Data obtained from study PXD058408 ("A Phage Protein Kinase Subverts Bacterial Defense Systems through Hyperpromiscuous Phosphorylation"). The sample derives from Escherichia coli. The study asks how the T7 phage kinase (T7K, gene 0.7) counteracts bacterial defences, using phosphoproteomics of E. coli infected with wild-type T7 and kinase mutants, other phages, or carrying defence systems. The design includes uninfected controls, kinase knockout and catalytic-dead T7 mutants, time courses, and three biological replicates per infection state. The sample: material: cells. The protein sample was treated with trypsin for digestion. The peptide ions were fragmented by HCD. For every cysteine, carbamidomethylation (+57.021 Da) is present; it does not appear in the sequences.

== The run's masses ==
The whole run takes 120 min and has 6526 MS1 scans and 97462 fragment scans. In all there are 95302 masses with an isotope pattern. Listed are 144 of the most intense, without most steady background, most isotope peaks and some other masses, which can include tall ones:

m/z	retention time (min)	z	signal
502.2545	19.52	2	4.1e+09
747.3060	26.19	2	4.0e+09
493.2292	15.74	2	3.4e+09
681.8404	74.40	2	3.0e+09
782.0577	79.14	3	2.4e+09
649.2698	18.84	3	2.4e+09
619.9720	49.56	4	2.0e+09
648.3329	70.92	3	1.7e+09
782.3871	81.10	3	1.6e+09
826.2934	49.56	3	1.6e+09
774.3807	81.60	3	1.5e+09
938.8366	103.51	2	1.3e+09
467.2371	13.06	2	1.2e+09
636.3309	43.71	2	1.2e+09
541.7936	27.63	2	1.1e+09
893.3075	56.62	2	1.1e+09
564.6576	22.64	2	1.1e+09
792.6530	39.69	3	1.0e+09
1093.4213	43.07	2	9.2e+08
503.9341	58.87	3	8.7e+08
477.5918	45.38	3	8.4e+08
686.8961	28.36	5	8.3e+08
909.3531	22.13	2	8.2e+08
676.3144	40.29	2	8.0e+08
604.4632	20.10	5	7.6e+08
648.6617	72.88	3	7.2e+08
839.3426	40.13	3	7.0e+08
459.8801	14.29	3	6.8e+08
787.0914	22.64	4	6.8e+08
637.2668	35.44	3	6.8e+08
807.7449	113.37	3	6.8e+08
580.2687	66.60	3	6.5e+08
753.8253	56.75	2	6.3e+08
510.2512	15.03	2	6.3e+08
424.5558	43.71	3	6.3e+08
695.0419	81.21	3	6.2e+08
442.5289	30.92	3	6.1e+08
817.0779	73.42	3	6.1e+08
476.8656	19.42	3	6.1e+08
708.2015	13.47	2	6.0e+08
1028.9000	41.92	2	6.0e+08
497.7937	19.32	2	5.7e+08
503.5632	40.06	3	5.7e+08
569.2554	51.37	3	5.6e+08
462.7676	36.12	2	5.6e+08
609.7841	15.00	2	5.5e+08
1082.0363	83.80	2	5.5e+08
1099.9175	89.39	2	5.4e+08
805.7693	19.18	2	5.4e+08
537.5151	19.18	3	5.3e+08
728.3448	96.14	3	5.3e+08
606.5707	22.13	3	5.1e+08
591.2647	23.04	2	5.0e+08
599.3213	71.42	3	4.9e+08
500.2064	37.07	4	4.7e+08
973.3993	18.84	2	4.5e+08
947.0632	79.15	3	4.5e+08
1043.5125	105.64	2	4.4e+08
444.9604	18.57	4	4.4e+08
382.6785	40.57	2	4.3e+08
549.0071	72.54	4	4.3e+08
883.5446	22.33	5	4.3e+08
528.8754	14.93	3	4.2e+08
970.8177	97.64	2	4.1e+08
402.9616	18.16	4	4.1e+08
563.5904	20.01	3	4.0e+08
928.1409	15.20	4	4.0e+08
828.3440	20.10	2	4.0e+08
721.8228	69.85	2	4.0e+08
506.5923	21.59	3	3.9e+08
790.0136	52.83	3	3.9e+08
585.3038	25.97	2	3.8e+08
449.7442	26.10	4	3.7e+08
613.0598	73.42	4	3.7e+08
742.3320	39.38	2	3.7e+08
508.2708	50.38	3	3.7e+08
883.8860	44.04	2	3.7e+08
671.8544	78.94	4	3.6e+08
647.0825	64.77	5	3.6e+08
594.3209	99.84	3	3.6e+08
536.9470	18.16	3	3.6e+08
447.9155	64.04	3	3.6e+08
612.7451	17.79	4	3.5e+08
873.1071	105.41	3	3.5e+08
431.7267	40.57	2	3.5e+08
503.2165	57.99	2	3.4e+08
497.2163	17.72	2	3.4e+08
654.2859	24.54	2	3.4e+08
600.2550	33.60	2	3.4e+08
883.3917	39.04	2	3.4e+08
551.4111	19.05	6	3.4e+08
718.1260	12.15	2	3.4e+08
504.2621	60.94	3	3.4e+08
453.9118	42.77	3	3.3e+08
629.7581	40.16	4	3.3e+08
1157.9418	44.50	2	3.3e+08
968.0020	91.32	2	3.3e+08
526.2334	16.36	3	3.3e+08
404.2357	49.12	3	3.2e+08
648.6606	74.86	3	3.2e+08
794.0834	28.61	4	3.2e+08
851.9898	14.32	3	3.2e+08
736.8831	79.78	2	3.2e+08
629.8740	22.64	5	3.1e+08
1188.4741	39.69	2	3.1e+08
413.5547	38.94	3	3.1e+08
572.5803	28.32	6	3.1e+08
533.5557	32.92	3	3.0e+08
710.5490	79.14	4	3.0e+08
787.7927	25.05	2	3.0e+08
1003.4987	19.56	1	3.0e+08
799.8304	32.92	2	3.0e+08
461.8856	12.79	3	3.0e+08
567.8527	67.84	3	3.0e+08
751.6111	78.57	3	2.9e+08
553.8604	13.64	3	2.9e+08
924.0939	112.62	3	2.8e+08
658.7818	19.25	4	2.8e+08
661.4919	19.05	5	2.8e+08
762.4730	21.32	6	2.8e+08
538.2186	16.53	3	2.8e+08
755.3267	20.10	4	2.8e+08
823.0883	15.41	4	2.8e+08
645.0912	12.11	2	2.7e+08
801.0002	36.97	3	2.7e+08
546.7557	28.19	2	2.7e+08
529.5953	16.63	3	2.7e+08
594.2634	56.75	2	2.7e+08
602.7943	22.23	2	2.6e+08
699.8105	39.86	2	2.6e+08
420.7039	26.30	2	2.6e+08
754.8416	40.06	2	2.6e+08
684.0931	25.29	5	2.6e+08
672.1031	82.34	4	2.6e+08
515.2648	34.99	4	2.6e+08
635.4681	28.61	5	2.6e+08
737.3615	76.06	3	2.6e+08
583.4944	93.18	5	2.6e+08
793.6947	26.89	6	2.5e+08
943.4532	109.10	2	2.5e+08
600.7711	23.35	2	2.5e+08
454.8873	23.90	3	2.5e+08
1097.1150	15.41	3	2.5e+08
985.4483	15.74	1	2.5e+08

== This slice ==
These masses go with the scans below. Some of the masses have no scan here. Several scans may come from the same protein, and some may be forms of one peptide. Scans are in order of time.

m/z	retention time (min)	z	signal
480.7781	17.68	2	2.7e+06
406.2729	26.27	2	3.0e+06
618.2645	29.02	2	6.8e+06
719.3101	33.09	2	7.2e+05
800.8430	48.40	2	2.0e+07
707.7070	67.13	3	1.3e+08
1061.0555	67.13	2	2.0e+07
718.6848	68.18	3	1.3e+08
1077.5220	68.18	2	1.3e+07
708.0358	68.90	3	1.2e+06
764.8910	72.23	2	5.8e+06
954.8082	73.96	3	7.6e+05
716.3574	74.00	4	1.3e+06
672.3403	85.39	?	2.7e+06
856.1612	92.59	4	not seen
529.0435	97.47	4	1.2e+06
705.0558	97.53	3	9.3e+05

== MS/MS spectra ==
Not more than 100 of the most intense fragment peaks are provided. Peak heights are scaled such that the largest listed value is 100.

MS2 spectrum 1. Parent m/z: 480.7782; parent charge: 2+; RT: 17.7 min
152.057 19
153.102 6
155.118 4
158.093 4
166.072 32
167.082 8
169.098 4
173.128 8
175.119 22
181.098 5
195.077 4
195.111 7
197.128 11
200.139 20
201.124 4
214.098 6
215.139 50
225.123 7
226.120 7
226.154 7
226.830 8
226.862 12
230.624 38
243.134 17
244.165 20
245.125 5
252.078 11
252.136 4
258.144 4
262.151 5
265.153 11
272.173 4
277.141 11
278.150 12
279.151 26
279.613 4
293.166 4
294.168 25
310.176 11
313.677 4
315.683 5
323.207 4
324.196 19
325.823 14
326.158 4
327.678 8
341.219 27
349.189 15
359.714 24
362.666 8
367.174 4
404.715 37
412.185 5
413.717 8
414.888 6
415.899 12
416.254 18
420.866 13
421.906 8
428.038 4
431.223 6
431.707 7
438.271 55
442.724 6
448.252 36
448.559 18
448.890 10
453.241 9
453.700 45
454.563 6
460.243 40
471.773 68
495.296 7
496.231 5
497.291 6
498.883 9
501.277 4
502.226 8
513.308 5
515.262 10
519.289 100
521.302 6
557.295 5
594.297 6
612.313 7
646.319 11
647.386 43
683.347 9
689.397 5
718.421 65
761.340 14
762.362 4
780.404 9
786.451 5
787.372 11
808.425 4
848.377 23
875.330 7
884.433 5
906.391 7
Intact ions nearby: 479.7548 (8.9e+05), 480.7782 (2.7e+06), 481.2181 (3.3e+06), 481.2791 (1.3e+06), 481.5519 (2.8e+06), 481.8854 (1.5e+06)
Best hit: ELAKASVSR 0.99
Source protein: Small ribosomal subunit protein uS3 (rpsC, P0A7V5)
Ion assignments: 519.289 y5+; 471.773 parent-H2O++; 718.421 y7+; 215.139 a2+; 647.386 y6+; 448.252 y4+; 359.714 y7++; 175.119 y1+; 324.196 y6++; 416.254 y8++; 243.134 b2+; 495.296 b5-H2O+; 225.123 b2-H2O+; 431.223 y4-NH3+; 262.151 y2+; 245.125 y2-NH3+; 315.683 y6-NH3++; 513.308 b5+; 158.093 y1-NH3+; 258.144 internal ASV; 501.277 y5-H2O+

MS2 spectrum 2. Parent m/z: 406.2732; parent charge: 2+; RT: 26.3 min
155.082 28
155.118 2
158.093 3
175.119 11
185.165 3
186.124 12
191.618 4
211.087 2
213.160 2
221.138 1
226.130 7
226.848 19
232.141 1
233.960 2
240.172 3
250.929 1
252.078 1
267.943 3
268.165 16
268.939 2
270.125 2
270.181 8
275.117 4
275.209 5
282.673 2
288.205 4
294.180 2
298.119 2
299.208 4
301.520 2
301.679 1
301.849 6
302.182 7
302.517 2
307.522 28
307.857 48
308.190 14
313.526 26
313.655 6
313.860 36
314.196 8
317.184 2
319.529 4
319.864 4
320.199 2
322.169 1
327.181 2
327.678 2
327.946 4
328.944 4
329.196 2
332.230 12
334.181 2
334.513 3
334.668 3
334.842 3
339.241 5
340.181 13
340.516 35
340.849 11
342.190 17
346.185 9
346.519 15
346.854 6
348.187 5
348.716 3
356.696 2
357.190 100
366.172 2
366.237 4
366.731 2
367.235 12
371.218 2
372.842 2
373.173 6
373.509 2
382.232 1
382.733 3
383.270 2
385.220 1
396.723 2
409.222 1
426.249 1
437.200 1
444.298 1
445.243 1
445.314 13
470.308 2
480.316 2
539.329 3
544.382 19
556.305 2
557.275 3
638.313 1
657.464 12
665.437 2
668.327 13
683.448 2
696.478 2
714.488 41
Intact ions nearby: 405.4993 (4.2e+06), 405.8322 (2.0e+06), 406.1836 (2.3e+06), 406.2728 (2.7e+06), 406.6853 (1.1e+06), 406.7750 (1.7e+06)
Best hit: PGIVIGKK 0.99
Source protein: Small ribosomal subunit protein uS3 (rpsC, P0A7V5)
Ion assignments: 714.488 y7+; 155.082 b2+; 544.382 y5+; 268.165 b3+; 445.314 y4+; 367.235 b4+; 332.230 y3+; 657.464 y6+; 270.181 internal GIV; 339.241 a4+; 275.209 y2+; 299.208 internal IGK; 240.172 a3+; 665.437 b7+; 480.316 b5+

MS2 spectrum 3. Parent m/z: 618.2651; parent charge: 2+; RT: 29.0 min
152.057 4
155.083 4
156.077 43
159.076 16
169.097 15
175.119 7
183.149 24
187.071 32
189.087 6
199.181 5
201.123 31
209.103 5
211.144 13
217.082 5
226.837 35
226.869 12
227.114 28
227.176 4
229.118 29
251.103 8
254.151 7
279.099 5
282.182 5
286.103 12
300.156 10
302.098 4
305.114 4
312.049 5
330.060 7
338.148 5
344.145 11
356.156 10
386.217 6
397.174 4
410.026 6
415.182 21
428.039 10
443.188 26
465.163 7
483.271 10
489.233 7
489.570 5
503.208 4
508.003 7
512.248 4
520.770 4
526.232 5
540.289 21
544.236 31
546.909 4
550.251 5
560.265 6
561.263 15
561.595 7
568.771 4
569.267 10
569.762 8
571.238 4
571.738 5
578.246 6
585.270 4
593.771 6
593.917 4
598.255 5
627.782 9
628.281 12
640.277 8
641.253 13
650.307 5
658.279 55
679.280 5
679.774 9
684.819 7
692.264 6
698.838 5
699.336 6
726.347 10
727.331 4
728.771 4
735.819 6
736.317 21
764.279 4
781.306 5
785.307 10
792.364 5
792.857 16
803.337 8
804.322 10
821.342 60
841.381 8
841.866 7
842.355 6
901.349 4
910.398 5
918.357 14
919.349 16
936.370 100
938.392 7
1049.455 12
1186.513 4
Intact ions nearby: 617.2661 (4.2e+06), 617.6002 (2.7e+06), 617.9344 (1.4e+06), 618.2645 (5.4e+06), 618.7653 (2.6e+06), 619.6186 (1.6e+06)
Best hit: ADIDYNTSEAH 0.99
Source protein: Small ribosomal subunit protein uS3 (rpsC, P0A7V5)
Ion assignments: 936.370 y8+; 821.342 y7+; 658.279 y6+; 156.077 y1+; 187.071 b2+; 201.123 internal DI-CO; 544.236 y5+; 229.118 internal DI; 227.114 y2+; 443.188 y4+; 415.182 b4+; 159.076 a2+; 919.349 y8-NH3+; 918.357 y8-H2O+; 641.253 y6-NH3+; 1049.455 y9+; 344.145 internal DID; 300.156 b3+; 356.156 y3+; 804.322 y7-NH3+; 803.337 y7-H2O+; 251.103 internal DY-CO; 578.246 b5+; 189.087 internal TS; 217.082 internal SE; 550.251 a5+; 209.103 y2-H2O+; 279.099 internal DY; 338.148 y3-H2O+; 397.174 b4-H2O+

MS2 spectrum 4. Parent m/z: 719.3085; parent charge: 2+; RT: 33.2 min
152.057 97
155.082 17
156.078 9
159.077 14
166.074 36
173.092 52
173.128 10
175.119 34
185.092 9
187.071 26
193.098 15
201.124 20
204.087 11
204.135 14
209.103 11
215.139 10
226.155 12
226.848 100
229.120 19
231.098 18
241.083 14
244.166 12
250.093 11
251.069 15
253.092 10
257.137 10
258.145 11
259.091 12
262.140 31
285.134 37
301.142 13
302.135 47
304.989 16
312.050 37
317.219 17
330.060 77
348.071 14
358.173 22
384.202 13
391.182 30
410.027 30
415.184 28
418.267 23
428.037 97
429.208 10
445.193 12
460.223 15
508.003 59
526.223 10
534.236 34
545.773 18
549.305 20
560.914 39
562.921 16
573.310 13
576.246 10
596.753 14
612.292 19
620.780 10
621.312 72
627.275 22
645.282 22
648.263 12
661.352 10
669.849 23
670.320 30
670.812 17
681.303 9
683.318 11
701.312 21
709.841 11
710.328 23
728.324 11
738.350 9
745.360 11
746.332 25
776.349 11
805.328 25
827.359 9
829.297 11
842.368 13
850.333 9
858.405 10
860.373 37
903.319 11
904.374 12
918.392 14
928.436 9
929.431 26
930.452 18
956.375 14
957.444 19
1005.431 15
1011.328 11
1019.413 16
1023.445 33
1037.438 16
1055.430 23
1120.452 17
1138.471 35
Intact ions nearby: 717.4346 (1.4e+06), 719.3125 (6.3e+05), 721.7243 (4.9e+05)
Against scan 3, this peptide measures about 202.09 Da heavier. Shared peaks include scan 3's b2+ and b4+. Shifted by that mass: that scan's y1+ to 358.173 (y3+ here), y2+ to 429.208 (y4+ here), y4+ to 645.282 (y6+ here), y5+ to 746.332 (y7+ here), y6+ to 860.373 (y8+ here).
Best hit: ADIDYNTSEAHTT 0.90
Source protein: Small ribosomal subunit protein uS3 (rpsC, P0A7V5)
Ion assignments: 860.373 y8+; 1138.471 y10+; 1023.445 y9+; 415.184 b4+; 187.071 b2+; 746.332 y7+; 645.282 y6+; 358.173 y3+; 627.275 y6-H2O+; 1120.452 y10-H2O+; 1005.431 y9-H2O+; 159.077 a2+; 842.368 y8-H2O+; 728.324 y7-H2O+; 429.208 y4+

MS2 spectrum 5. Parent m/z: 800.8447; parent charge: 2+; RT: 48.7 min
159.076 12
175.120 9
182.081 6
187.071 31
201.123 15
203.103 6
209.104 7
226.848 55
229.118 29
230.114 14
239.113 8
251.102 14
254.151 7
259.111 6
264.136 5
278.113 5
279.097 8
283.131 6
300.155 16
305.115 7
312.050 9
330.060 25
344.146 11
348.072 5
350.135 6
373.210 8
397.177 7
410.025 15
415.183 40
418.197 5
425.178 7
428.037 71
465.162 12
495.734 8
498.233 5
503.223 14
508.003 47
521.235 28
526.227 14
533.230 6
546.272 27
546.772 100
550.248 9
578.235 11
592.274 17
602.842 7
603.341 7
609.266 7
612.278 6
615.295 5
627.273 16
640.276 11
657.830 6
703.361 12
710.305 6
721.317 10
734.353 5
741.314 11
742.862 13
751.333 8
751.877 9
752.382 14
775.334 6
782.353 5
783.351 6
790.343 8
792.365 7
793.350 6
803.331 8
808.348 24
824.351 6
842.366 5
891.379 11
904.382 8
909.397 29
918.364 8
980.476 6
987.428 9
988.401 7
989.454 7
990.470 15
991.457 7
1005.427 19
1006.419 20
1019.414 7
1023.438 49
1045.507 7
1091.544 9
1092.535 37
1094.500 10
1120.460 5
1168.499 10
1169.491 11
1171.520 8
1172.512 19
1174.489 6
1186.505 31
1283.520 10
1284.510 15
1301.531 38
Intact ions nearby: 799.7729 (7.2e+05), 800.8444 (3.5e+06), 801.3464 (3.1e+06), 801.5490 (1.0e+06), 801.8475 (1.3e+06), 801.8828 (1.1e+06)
Against scan 4, this peptide measures about 163.07 Da heavier. Shared peaks include that scan's b2+ and b4+. Moved by the same mass: scan 4's y3+ to 521.235 (y4+ here), y4+ to 592.274 (y5+ here), y6+ to 808.348 (y7+ here), y7+ to 909.397 (y8+ here), y8+ to 1023.438 (y9+ here).
Best hit: ADIDYNTSEAHTTY 0.99
Source protein: Small ribosomal subunit protein uS3 (rpsC, P0A7V5)
Ion assignments: 1023.438 y9+; 415.183 b4+; 1301.531 y11+; 187.071 b2+; 1186.505 y10+; 909.397 y8+; 521.235 y4+; 808.348 y7+; 1006.419 y9-NH3+; 1005.427 y9-H2O+; 592.274 y5+; 300.155 b3+; 1284.510 y11-NH3+; 503.223 y4-H2O+; 159.076 a2+; 344.146 internal DID; 891.379 y8-H2O+; 721.317 y6+; 1283.520 y11-H2O+; 1168.499 y10-H2O+; 790.343 y7-H2O+; 425.178 internal SEAH; 397.177 b4-H2O+; 182.081 y1+; 710.305 b13++; 775.334 b7-H2O+; 283.131 y2+

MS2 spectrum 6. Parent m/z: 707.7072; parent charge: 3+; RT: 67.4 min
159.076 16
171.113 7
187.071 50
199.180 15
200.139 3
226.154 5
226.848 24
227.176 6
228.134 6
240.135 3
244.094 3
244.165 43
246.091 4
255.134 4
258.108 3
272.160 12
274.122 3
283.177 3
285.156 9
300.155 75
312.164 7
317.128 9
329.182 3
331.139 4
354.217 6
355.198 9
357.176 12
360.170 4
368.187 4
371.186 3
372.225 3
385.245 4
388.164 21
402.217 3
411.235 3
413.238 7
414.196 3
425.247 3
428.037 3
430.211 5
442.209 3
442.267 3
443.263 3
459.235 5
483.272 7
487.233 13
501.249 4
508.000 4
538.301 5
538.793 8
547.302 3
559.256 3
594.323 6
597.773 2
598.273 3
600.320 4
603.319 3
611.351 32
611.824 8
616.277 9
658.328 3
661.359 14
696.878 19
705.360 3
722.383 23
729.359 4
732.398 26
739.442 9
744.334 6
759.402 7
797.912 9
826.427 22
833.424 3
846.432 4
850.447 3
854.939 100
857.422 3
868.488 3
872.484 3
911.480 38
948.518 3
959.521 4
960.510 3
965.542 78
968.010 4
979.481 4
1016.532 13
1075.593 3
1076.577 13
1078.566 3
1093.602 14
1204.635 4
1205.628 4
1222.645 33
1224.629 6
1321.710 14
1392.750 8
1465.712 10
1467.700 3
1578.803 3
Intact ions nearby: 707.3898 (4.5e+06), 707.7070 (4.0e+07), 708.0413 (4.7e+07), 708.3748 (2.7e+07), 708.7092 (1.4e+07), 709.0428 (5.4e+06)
Best hit: GEILGGMAAVEQPEKPAAQPK 0.99
Source protein: Small ribosomal subunit protein uS3 (rpsC, P0A7V5)
Ion assignments: 854.939 y17++; 965.542 y9+; 300.155 b3+; 187.071 b2+; 244.165 y2+; 911.480 y18++; 1222.645 y11+; 611.351 y6+; 732.398 y14++; 826.427 y16++; 696.878 y13++; 159.076 a2+; 199.180 internal IL-CO; 1321.710 y12+; 1093.602 y10+; 661.359 y12++; 1076.577 y10-NH3+; 357.176 internal VEQ; 272.160 a3+; 797.912 y15++; 355.198 y3-NH3+; 739.442 y7+; 317.128 internal GGMA; 538.793 y10-NH3++; 1392.750 y13+; 611.824 y11++; 171.113 internal LG; 413.238 b4+; 483.272 y9++; 594.323 y6-NH3+; 228.134 internal LGG; 227.176 internal IL; 226.154 y2-H2O+; 538.301 y10-H2O++; 385.245 a4+; 729.359 b8+; 1205.628 y11-NH3+; 246.091 internal GGM; 846.432 y17-NH3++; 1204.635 y11-H2O+; 979.481 b20-NH3++; 1075.593 y10-H2O+; 868.488 y8+; 258.108 internal EQ; 443.263 y4+; 372.225 y3+; 547.302 y10++; 948.518 y9-NH3+; 240.135 internal PAA; 658.328 b7+; 274.122 internal MAA

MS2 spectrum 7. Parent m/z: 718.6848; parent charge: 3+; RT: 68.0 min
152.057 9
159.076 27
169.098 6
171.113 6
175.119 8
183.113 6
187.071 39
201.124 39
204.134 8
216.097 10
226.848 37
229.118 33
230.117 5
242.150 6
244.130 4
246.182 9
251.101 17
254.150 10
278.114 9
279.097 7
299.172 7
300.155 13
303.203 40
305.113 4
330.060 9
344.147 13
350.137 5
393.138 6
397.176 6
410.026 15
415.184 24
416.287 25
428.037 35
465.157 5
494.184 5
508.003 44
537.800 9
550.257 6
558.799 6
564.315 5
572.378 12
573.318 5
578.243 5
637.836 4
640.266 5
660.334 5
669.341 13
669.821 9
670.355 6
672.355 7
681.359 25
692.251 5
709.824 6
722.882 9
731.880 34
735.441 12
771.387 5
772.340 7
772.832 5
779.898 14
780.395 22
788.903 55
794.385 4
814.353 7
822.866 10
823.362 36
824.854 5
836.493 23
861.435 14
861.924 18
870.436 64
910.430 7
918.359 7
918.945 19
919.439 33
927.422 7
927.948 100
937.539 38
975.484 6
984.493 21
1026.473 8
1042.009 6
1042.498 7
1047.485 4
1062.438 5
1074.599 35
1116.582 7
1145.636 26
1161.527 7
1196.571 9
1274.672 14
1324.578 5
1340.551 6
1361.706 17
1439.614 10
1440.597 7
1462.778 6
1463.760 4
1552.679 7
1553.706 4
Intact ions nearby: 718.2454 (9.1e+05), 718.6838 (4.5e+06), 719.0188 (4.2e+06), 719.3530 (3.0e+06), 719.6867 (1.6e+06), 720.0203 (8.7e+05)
Relative to scan 5, this peptide measures about 553.36 Da heavier. Shared peaks include that scan's b2+, b3+ and b4+. Shifted by that mass: that scan's y1+ to 735.441 (y7+ here), y2+ to 836.493 (y8+ here), y4+ to 1074.599 (y10+ here), y5+ to 1145.636 (y11+ here), y6+ to 1274.672 (y12+ here).
Best hit: ADIDYNTSEAHTTYGVIGVK 0.99
Source protein: Small ribosomal subunit protein uS3 (rpsC, P0A7V5)
Ion assignments: 927.948 y17++; 870.436 y16++; 788.903 y15++; 303.203 y3+; 187.071 b2+; 201.124 internal DI-CO; 937.539 y9+; 1074.599 y10+; 731.880 y14++; 919.439 y17-NH3++; 229.118 internal DI; 159.076 a2+; 1145.636 y11+; 681.359 y13++; 416.287 y4+; 415.184 b4+; 836.493 y8+; 780.395 y15-NH3++; 984.493 y18++; 918.945 y17-H2O++; 861.924 y16-NH3++; 1361.706 y13+; 251.101 internal DY-CO; 861.435 y16-H2O++; 779.898 y15-H2O++; 1274.672 y12+; 300.155 b3+; 344.147 internal DID; 572.378 y6+; 735.441 y7+; 216.097 internal NT; 537.800 y10++; 246.182 y2+; 722.882 y14-H2O++; 278.114 internal YN; 279.097 internal DY; 672.355 y13-H2O++; 393.138 internal DYN; 1042.009 y19++; 397.176 b4-H2O+; 171.113 internal IG; 975.484 y18-H2O++; 1062.438 b10-H2O+; 578.243 b5+; 573.318 y11++; 564.315 y11-H2O++; 637.836 y12++

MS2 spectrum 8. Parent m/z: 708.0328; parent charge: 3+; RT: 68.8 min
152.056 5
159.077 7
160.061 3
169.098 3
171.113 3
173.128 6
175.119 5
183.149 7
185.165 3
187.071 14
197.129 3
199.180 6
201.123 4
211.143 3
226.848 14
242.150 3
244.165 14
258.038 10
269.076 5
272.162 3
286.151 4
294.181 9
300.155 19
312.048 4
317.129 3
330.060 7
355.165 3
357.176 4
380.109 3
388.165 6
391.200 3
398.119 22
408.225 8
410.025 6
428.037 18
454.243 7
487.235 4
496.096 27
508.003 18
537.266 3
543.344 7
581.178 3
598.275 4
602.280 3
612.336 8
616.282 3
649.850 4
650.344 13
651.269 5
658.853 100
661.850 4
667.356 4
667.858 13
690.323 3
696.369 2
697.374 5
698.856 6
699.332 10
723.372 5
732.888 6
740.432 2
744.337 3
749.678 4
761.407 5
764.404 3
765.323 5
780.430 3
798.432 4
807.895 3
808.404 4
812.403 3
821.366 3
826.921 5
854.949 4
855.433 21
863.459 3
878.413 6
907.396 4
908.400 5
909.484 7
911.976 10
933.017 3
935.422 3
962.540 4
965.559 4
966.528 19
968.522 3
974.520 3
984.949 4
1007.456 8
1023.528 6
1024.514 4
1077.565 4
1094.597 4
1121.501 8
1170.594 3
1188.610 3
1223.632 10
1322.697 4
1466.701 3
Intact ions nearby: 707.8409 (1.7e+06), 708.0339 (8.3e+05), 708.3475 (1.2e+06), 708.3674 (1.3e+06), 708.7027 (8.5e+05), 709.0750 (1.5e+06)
Against scan 6, this peptide measures about 0.98 Da heavier. The peaks in common include scan 6's b2+, b3+ and y2+. Shifted by that mass: scan 6's y6+ to 612.336, y7+ to 740.432, y9+ to 966.528, y10+ to 1094.597, y11+ to 1223.632.
Best hit: GEILGGMAAVEQPEKPAAQ[+0.9840]PK 0.90
Source protein: Small ribosomal subunit protein uS3 (rpsC, P0A7V5)
Ion assignments: 855.433 y17++; 966.528 y9+; 300.155 b3+; 244.165 y2+; 187.071 b2+; 911.976 y18++; 1223.632 y11+; 612.336 y6+; 159.077 a2+; 732.888 y14++; 826.921 y16++; 697.374 y13++; 357.176 internal VEQ; 1322.697 y12+; 1077.565 y10-NH3+; 661.850 y12++; 1024.514 y20-NH3++; 1094.597 y10+; 272.162 a3+; 317.129 internal GGMA; 968.522 y19++; 242.150 internal AAV; 740.432 y7+

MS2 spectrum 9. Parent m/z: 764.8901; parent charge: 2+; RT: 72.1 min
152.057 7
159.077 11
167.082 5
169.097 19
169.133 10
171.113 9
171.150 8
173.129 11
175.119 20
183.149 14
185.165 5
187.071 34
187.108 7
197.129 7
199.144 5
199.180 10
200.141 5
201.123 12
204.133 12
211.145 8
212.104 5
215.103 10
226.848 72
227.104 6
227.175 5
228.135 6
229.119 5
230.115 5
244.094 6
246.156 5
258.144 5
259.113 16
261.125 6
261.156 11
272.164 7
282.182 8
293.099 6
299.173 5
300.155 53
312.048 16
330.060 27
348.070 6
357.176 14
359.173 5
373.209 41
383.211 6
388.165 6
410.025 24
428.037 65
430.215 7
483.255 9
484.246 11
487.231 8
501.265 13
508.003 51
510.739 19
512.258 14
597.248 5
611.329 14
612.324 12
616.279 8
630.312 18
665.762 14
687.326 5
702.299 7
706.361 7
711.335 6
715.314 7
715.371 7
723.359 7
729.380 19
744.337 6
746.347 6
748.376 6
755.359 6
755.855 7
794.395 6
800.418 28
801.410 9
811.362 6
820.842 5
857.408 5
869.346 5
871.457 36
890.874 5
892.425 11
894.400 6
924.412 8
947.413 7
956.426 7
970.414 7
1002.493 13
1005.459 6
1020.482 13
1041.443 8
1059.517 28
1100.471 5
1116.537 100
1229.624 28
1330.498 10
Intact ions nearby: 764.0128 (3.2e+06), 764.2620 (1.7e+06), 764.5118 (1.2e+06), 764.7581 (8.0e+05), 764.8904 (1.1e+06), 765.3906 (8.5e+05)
Compared with scan 6, this peptide measures about 592.33 Da lighter. Shared peaks include scan 6's b2+ and b3+. Shifted by that mass: that scan's y9+ to 373.209 (y3+ here), y10+ to 501.265 (y4+ here), y11+ to 630.312 (y5+ here), y12+ to 729.380 (y6+ here), y13+ to 800.418 (y7+ here).
Best hit: GEILGGMAAVEQPEK 0.99
Source protein: Small ribosomal subunit protein uS3 (rpsC, P0A7V5)
Ion assignments: 1116.537 y11+; 300.155 b3+; 373.209 y3+; 871.457 y8+; 187.071 b2+; 1059.517 y10+; 800.418 y7+; 1229.624 y12+; 729.380 y6+; 630.312 y5+; 357.176 internal VEQ; 1002.493 y9+; 501.265 y4+; 159.077 a2+; 484.246 y4-NH3+; 483.255 y4-H2O+; 272.164 a3+; 228.135 internal LGG; 258.144 y2-H2O+; 359.173 internal LGGM

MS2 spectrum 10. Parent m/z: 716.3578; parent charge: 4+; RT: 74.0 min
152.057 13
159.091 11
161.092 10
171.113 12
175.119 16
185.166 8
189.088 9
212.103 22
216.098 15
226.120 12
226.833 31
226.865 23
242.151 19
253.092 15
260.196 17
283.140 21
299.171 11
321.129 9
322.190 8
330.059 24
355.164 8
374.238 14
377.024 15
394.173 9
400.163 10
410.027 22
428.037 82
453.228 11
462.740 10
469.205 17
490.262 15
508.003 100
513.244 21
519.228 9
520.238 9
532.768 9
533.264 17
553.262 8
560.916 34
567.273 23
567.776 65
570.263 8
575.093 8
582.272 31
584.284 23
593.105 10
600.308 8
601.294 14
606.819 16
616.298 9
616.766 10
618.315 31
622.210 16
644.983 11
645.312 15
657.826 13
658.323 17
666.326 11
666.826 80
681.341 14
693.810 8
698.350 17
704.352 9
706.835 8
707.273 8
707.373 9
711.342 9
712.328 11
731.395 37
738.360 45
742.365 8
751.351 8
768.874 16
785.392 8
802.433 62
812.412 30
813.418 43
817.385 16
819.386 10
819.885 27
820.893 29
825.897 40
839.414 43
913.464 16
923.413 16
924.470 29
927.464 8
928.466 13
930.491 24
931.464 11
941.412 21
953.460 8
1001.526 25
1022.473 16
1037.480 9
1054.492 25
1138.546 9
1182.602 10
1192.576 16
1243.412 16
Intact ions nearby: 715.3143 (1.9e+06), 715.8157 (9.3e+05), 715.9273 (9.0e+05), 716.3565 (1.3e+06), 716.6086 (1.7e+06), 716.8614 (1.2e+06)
Best hit: HDFIANGGELKPQENPNAQAIQDDLK 0.99
Source protein: Intermembrane phospholipid transport system lipoprotein MlaA (mlaA, P76506)
Ion assignments: 802.433 y7+; 825.897 b15++; 731.395 y6+; 618.315 y5+; 1001.526 y9+; 1054.492 b10+; 930.491 y8+; 584.284 b5+; 283.140 internal PNA; 513.244 b4+; 941.412 b9+; 469.205 internal PQEN; 260.196 y2+; 768.874 b14++; 606.819 y11++; 913.464 y8-NH3+; 1022.473 b19-NH3++; 817.385 b15-NH3++; 923.413 b9-H2O+; 253.092 b2+; 645.312 b18+++ M+1; 601.294 y5-NH3+; 299.171 internal IAN; 644.983 b18+++; 1182.602 b11+; 400.163 b3+; 519.228 b10-NH3++; 711.342 b20+++; 704.352 b13++; 1037.480 b10-NH3+; 355.164 internal PQE; 785.392 y7-NH3+; 600.308 y5-H2O+

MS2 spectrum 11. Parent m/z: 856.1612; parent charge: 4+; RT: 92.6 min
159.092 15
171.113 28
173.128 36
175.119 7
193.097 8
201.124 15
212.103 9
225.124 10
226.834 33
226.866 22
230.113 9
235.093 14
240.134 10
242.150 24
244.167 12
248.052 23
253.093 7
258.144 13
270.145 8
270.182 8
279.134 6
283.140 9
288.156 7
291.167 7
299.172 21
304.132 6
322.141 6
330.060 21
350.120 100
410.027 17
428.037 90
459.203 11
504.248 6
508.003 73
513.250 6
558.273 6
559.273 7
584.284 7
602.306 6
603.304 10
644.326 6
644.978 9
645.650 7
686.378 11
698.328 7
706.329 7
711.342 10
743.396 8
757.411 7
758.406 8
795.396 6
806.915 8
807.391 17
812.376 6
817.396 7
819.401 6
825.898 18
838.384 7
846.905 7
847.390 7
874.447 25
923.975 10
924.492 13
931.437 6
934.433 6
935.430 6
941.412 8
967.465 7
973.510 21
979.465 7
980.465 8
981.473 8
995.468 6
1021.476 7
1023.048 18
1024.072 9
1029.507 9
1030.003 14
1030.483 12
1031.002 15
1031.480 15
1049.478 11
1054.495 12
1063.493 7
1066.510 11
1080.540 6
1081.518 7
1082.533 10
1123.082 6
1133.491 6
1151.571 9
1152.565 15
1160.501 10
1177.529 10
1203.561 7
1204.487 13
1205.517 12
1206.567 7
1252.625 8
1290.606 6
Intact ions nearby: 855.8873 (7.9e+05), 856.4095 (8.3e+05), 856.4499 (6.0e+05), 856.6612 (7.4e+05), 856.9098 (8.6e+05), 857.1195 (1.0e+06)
Against scan 10, this peptide measures about 559.21 Da heavier. The peaks in common include scan 10's b2+, b4+, b5+, b9+, b10+, b15++, b18+++ and b20+++. Moved by the same mass: scan 10's y2+ to 819.401 (y7+ here), y5+ to 1177.529 (y10+ here), y6+ to 1290.606 (y11+ here).
Best hit: HDFIANGGELKPQENPNAQAIQDDLKDIDSE 0.99
Source protein: Intermembrane phospholipid transport system lipoprotein MlaA (mlaA, P76506)
Ion assignments: 350.120 y3+; 299.172 internal IAN; 825.898 b15++; 1031.002 b19++; 235.093 y2+; 1054.495 b10+; 459.203 y8-NH3++; 1049.478 y9+; 1066.510 b20++; 711.342 b20+++; 1160.501 y10-NH3+; 1177.529 y10+; 283.140 internal PNA; 644.978 b18+++; 941.412 b9+; 698.328 b6+; 253.093 b2+; 1063.493 y19-NH3++; 706.329 y6+; 584.284 b5+; 817.396 b15-NH3++; 931.437 b17++; 513.250 b4+; 1290.606 y11+; 935.430 y8+ M+1; 819.401 y7+; 812.376 b8+; 934.433 y8+

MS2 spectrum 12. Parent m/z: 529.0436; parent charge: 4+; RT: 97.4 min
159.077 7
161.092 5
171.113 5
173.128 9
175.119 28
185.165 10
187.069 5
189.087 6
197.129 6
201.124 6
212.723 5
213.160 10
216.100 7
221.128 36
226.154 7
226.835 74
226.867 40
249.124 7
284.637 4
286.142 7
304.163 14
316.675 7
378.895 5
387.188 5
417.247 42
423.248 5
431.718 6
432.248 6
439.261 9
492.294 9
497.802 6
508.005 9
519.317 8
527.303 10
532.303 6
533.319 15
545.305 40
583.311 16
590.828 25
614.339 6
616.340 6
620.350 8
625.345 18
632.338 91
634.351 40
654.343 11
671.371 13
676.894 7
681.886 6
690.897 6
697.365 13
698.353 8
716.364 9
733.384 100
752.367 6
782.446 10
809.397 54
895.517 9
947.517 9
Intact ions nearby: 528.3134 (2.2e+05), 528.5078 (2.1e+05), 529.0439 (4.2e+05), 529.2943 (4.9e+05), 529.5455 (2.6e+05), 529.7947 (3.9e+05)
Best hit: KPELDAKLVADSITSQLER 0.99
Source protein: Small ribosomal subunit protein uS3 (rpsC, P0A7V5)
Ion assignments: 733.384 y6+; 632.338 y5+; 417.247 y3+; 634.351 b12++; 545.305 y4+; 175.119 y1+; 590.828 b11++; 625.345 b12-H2O++; 583.311 b5+; 533.319 b10++; 304.163 y2+; 654.343 b6+; 213.160 internal LV; 782.446 b7+; 185.165 internal LV-CO; 527.303 y4-H2O+; 439.261 b8-H2O++; 895.517 b8+; 716.364 y6-NH3+; 173.128 internal SI-CO; 216.100 internal SQ; 286.142 internal VAD; 226.154 b2+; 316.675 y5++; 497.802 b9++; 690.897 b13++; 681.886 b13-H2O++; 189.087 internal TS; 201.124 internal SI; 387.188 internal ADSI; 161.092 internal TS-CO; 171.113 internal VA

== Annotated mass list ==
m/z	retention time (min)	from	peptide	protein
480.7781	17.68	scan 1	ELAKASVSR	rpsC
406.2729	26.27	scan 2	PGIVIGKK	rpsC
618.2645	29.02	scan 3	ADIDYNTSEAH	rpsC
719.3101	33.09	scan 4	ADIDYNTSEAHTT	rpsC
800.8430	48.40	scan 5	ADIDYNTSEAHTTY	rpsC
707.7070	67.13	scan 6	GEILGGMAAVEQPEKPAAQPK	rpsC
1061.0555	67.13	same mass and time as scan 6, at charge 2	GEILGGMAAVEQPEKPAAQPK	rpsC
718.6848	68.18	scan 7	ADIDYNTSEAHTTYGVIGVK	rpsC
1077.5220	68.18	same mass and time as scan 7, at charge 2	ADIDYNTSEAHTTYGVIGVK	rpsC
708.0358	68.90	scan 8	GEILGGMAAVEQPEKPAAQ[+0.9840]PK	rpsC
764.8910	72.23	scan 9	GEILGGMAAVEQPEK	rpsC
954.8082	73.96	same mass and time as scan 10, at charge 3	HDFIANGGELKPQENPNAQAIQDDLK	mlaA
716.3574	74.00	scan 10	HDFIANGGELKPQENPNAQAIQDDLK	mlaA
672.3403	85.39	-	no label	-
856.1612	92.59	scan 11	HDFIANGGELKPQENPNAQAIQDDLKDIDSE	mlaA
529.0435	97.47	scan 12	KPELDAKLVADSITSQLER	rpsC
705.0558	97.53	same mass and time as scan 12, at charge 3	KPELDAKLVADSITSQLER	rpsC

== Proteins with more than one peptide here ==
- Scans 1, 2, 3, 4, 5, 6, 7, 8, 9 and 12: 9 peptides of Small ribosomal subunit protein uS3 (rpsC, P0A7V5). These scans cover residues 46-54, 73-80, 108-126, 180-199 and 205-225 of its 233 residues.
- Scans 10 and 11: 2 peptides of Intermembrane phospholipid transport system lipoprotein MlaA (mlaA, P76506). These scans cover residues 221-251 of its 251 residues.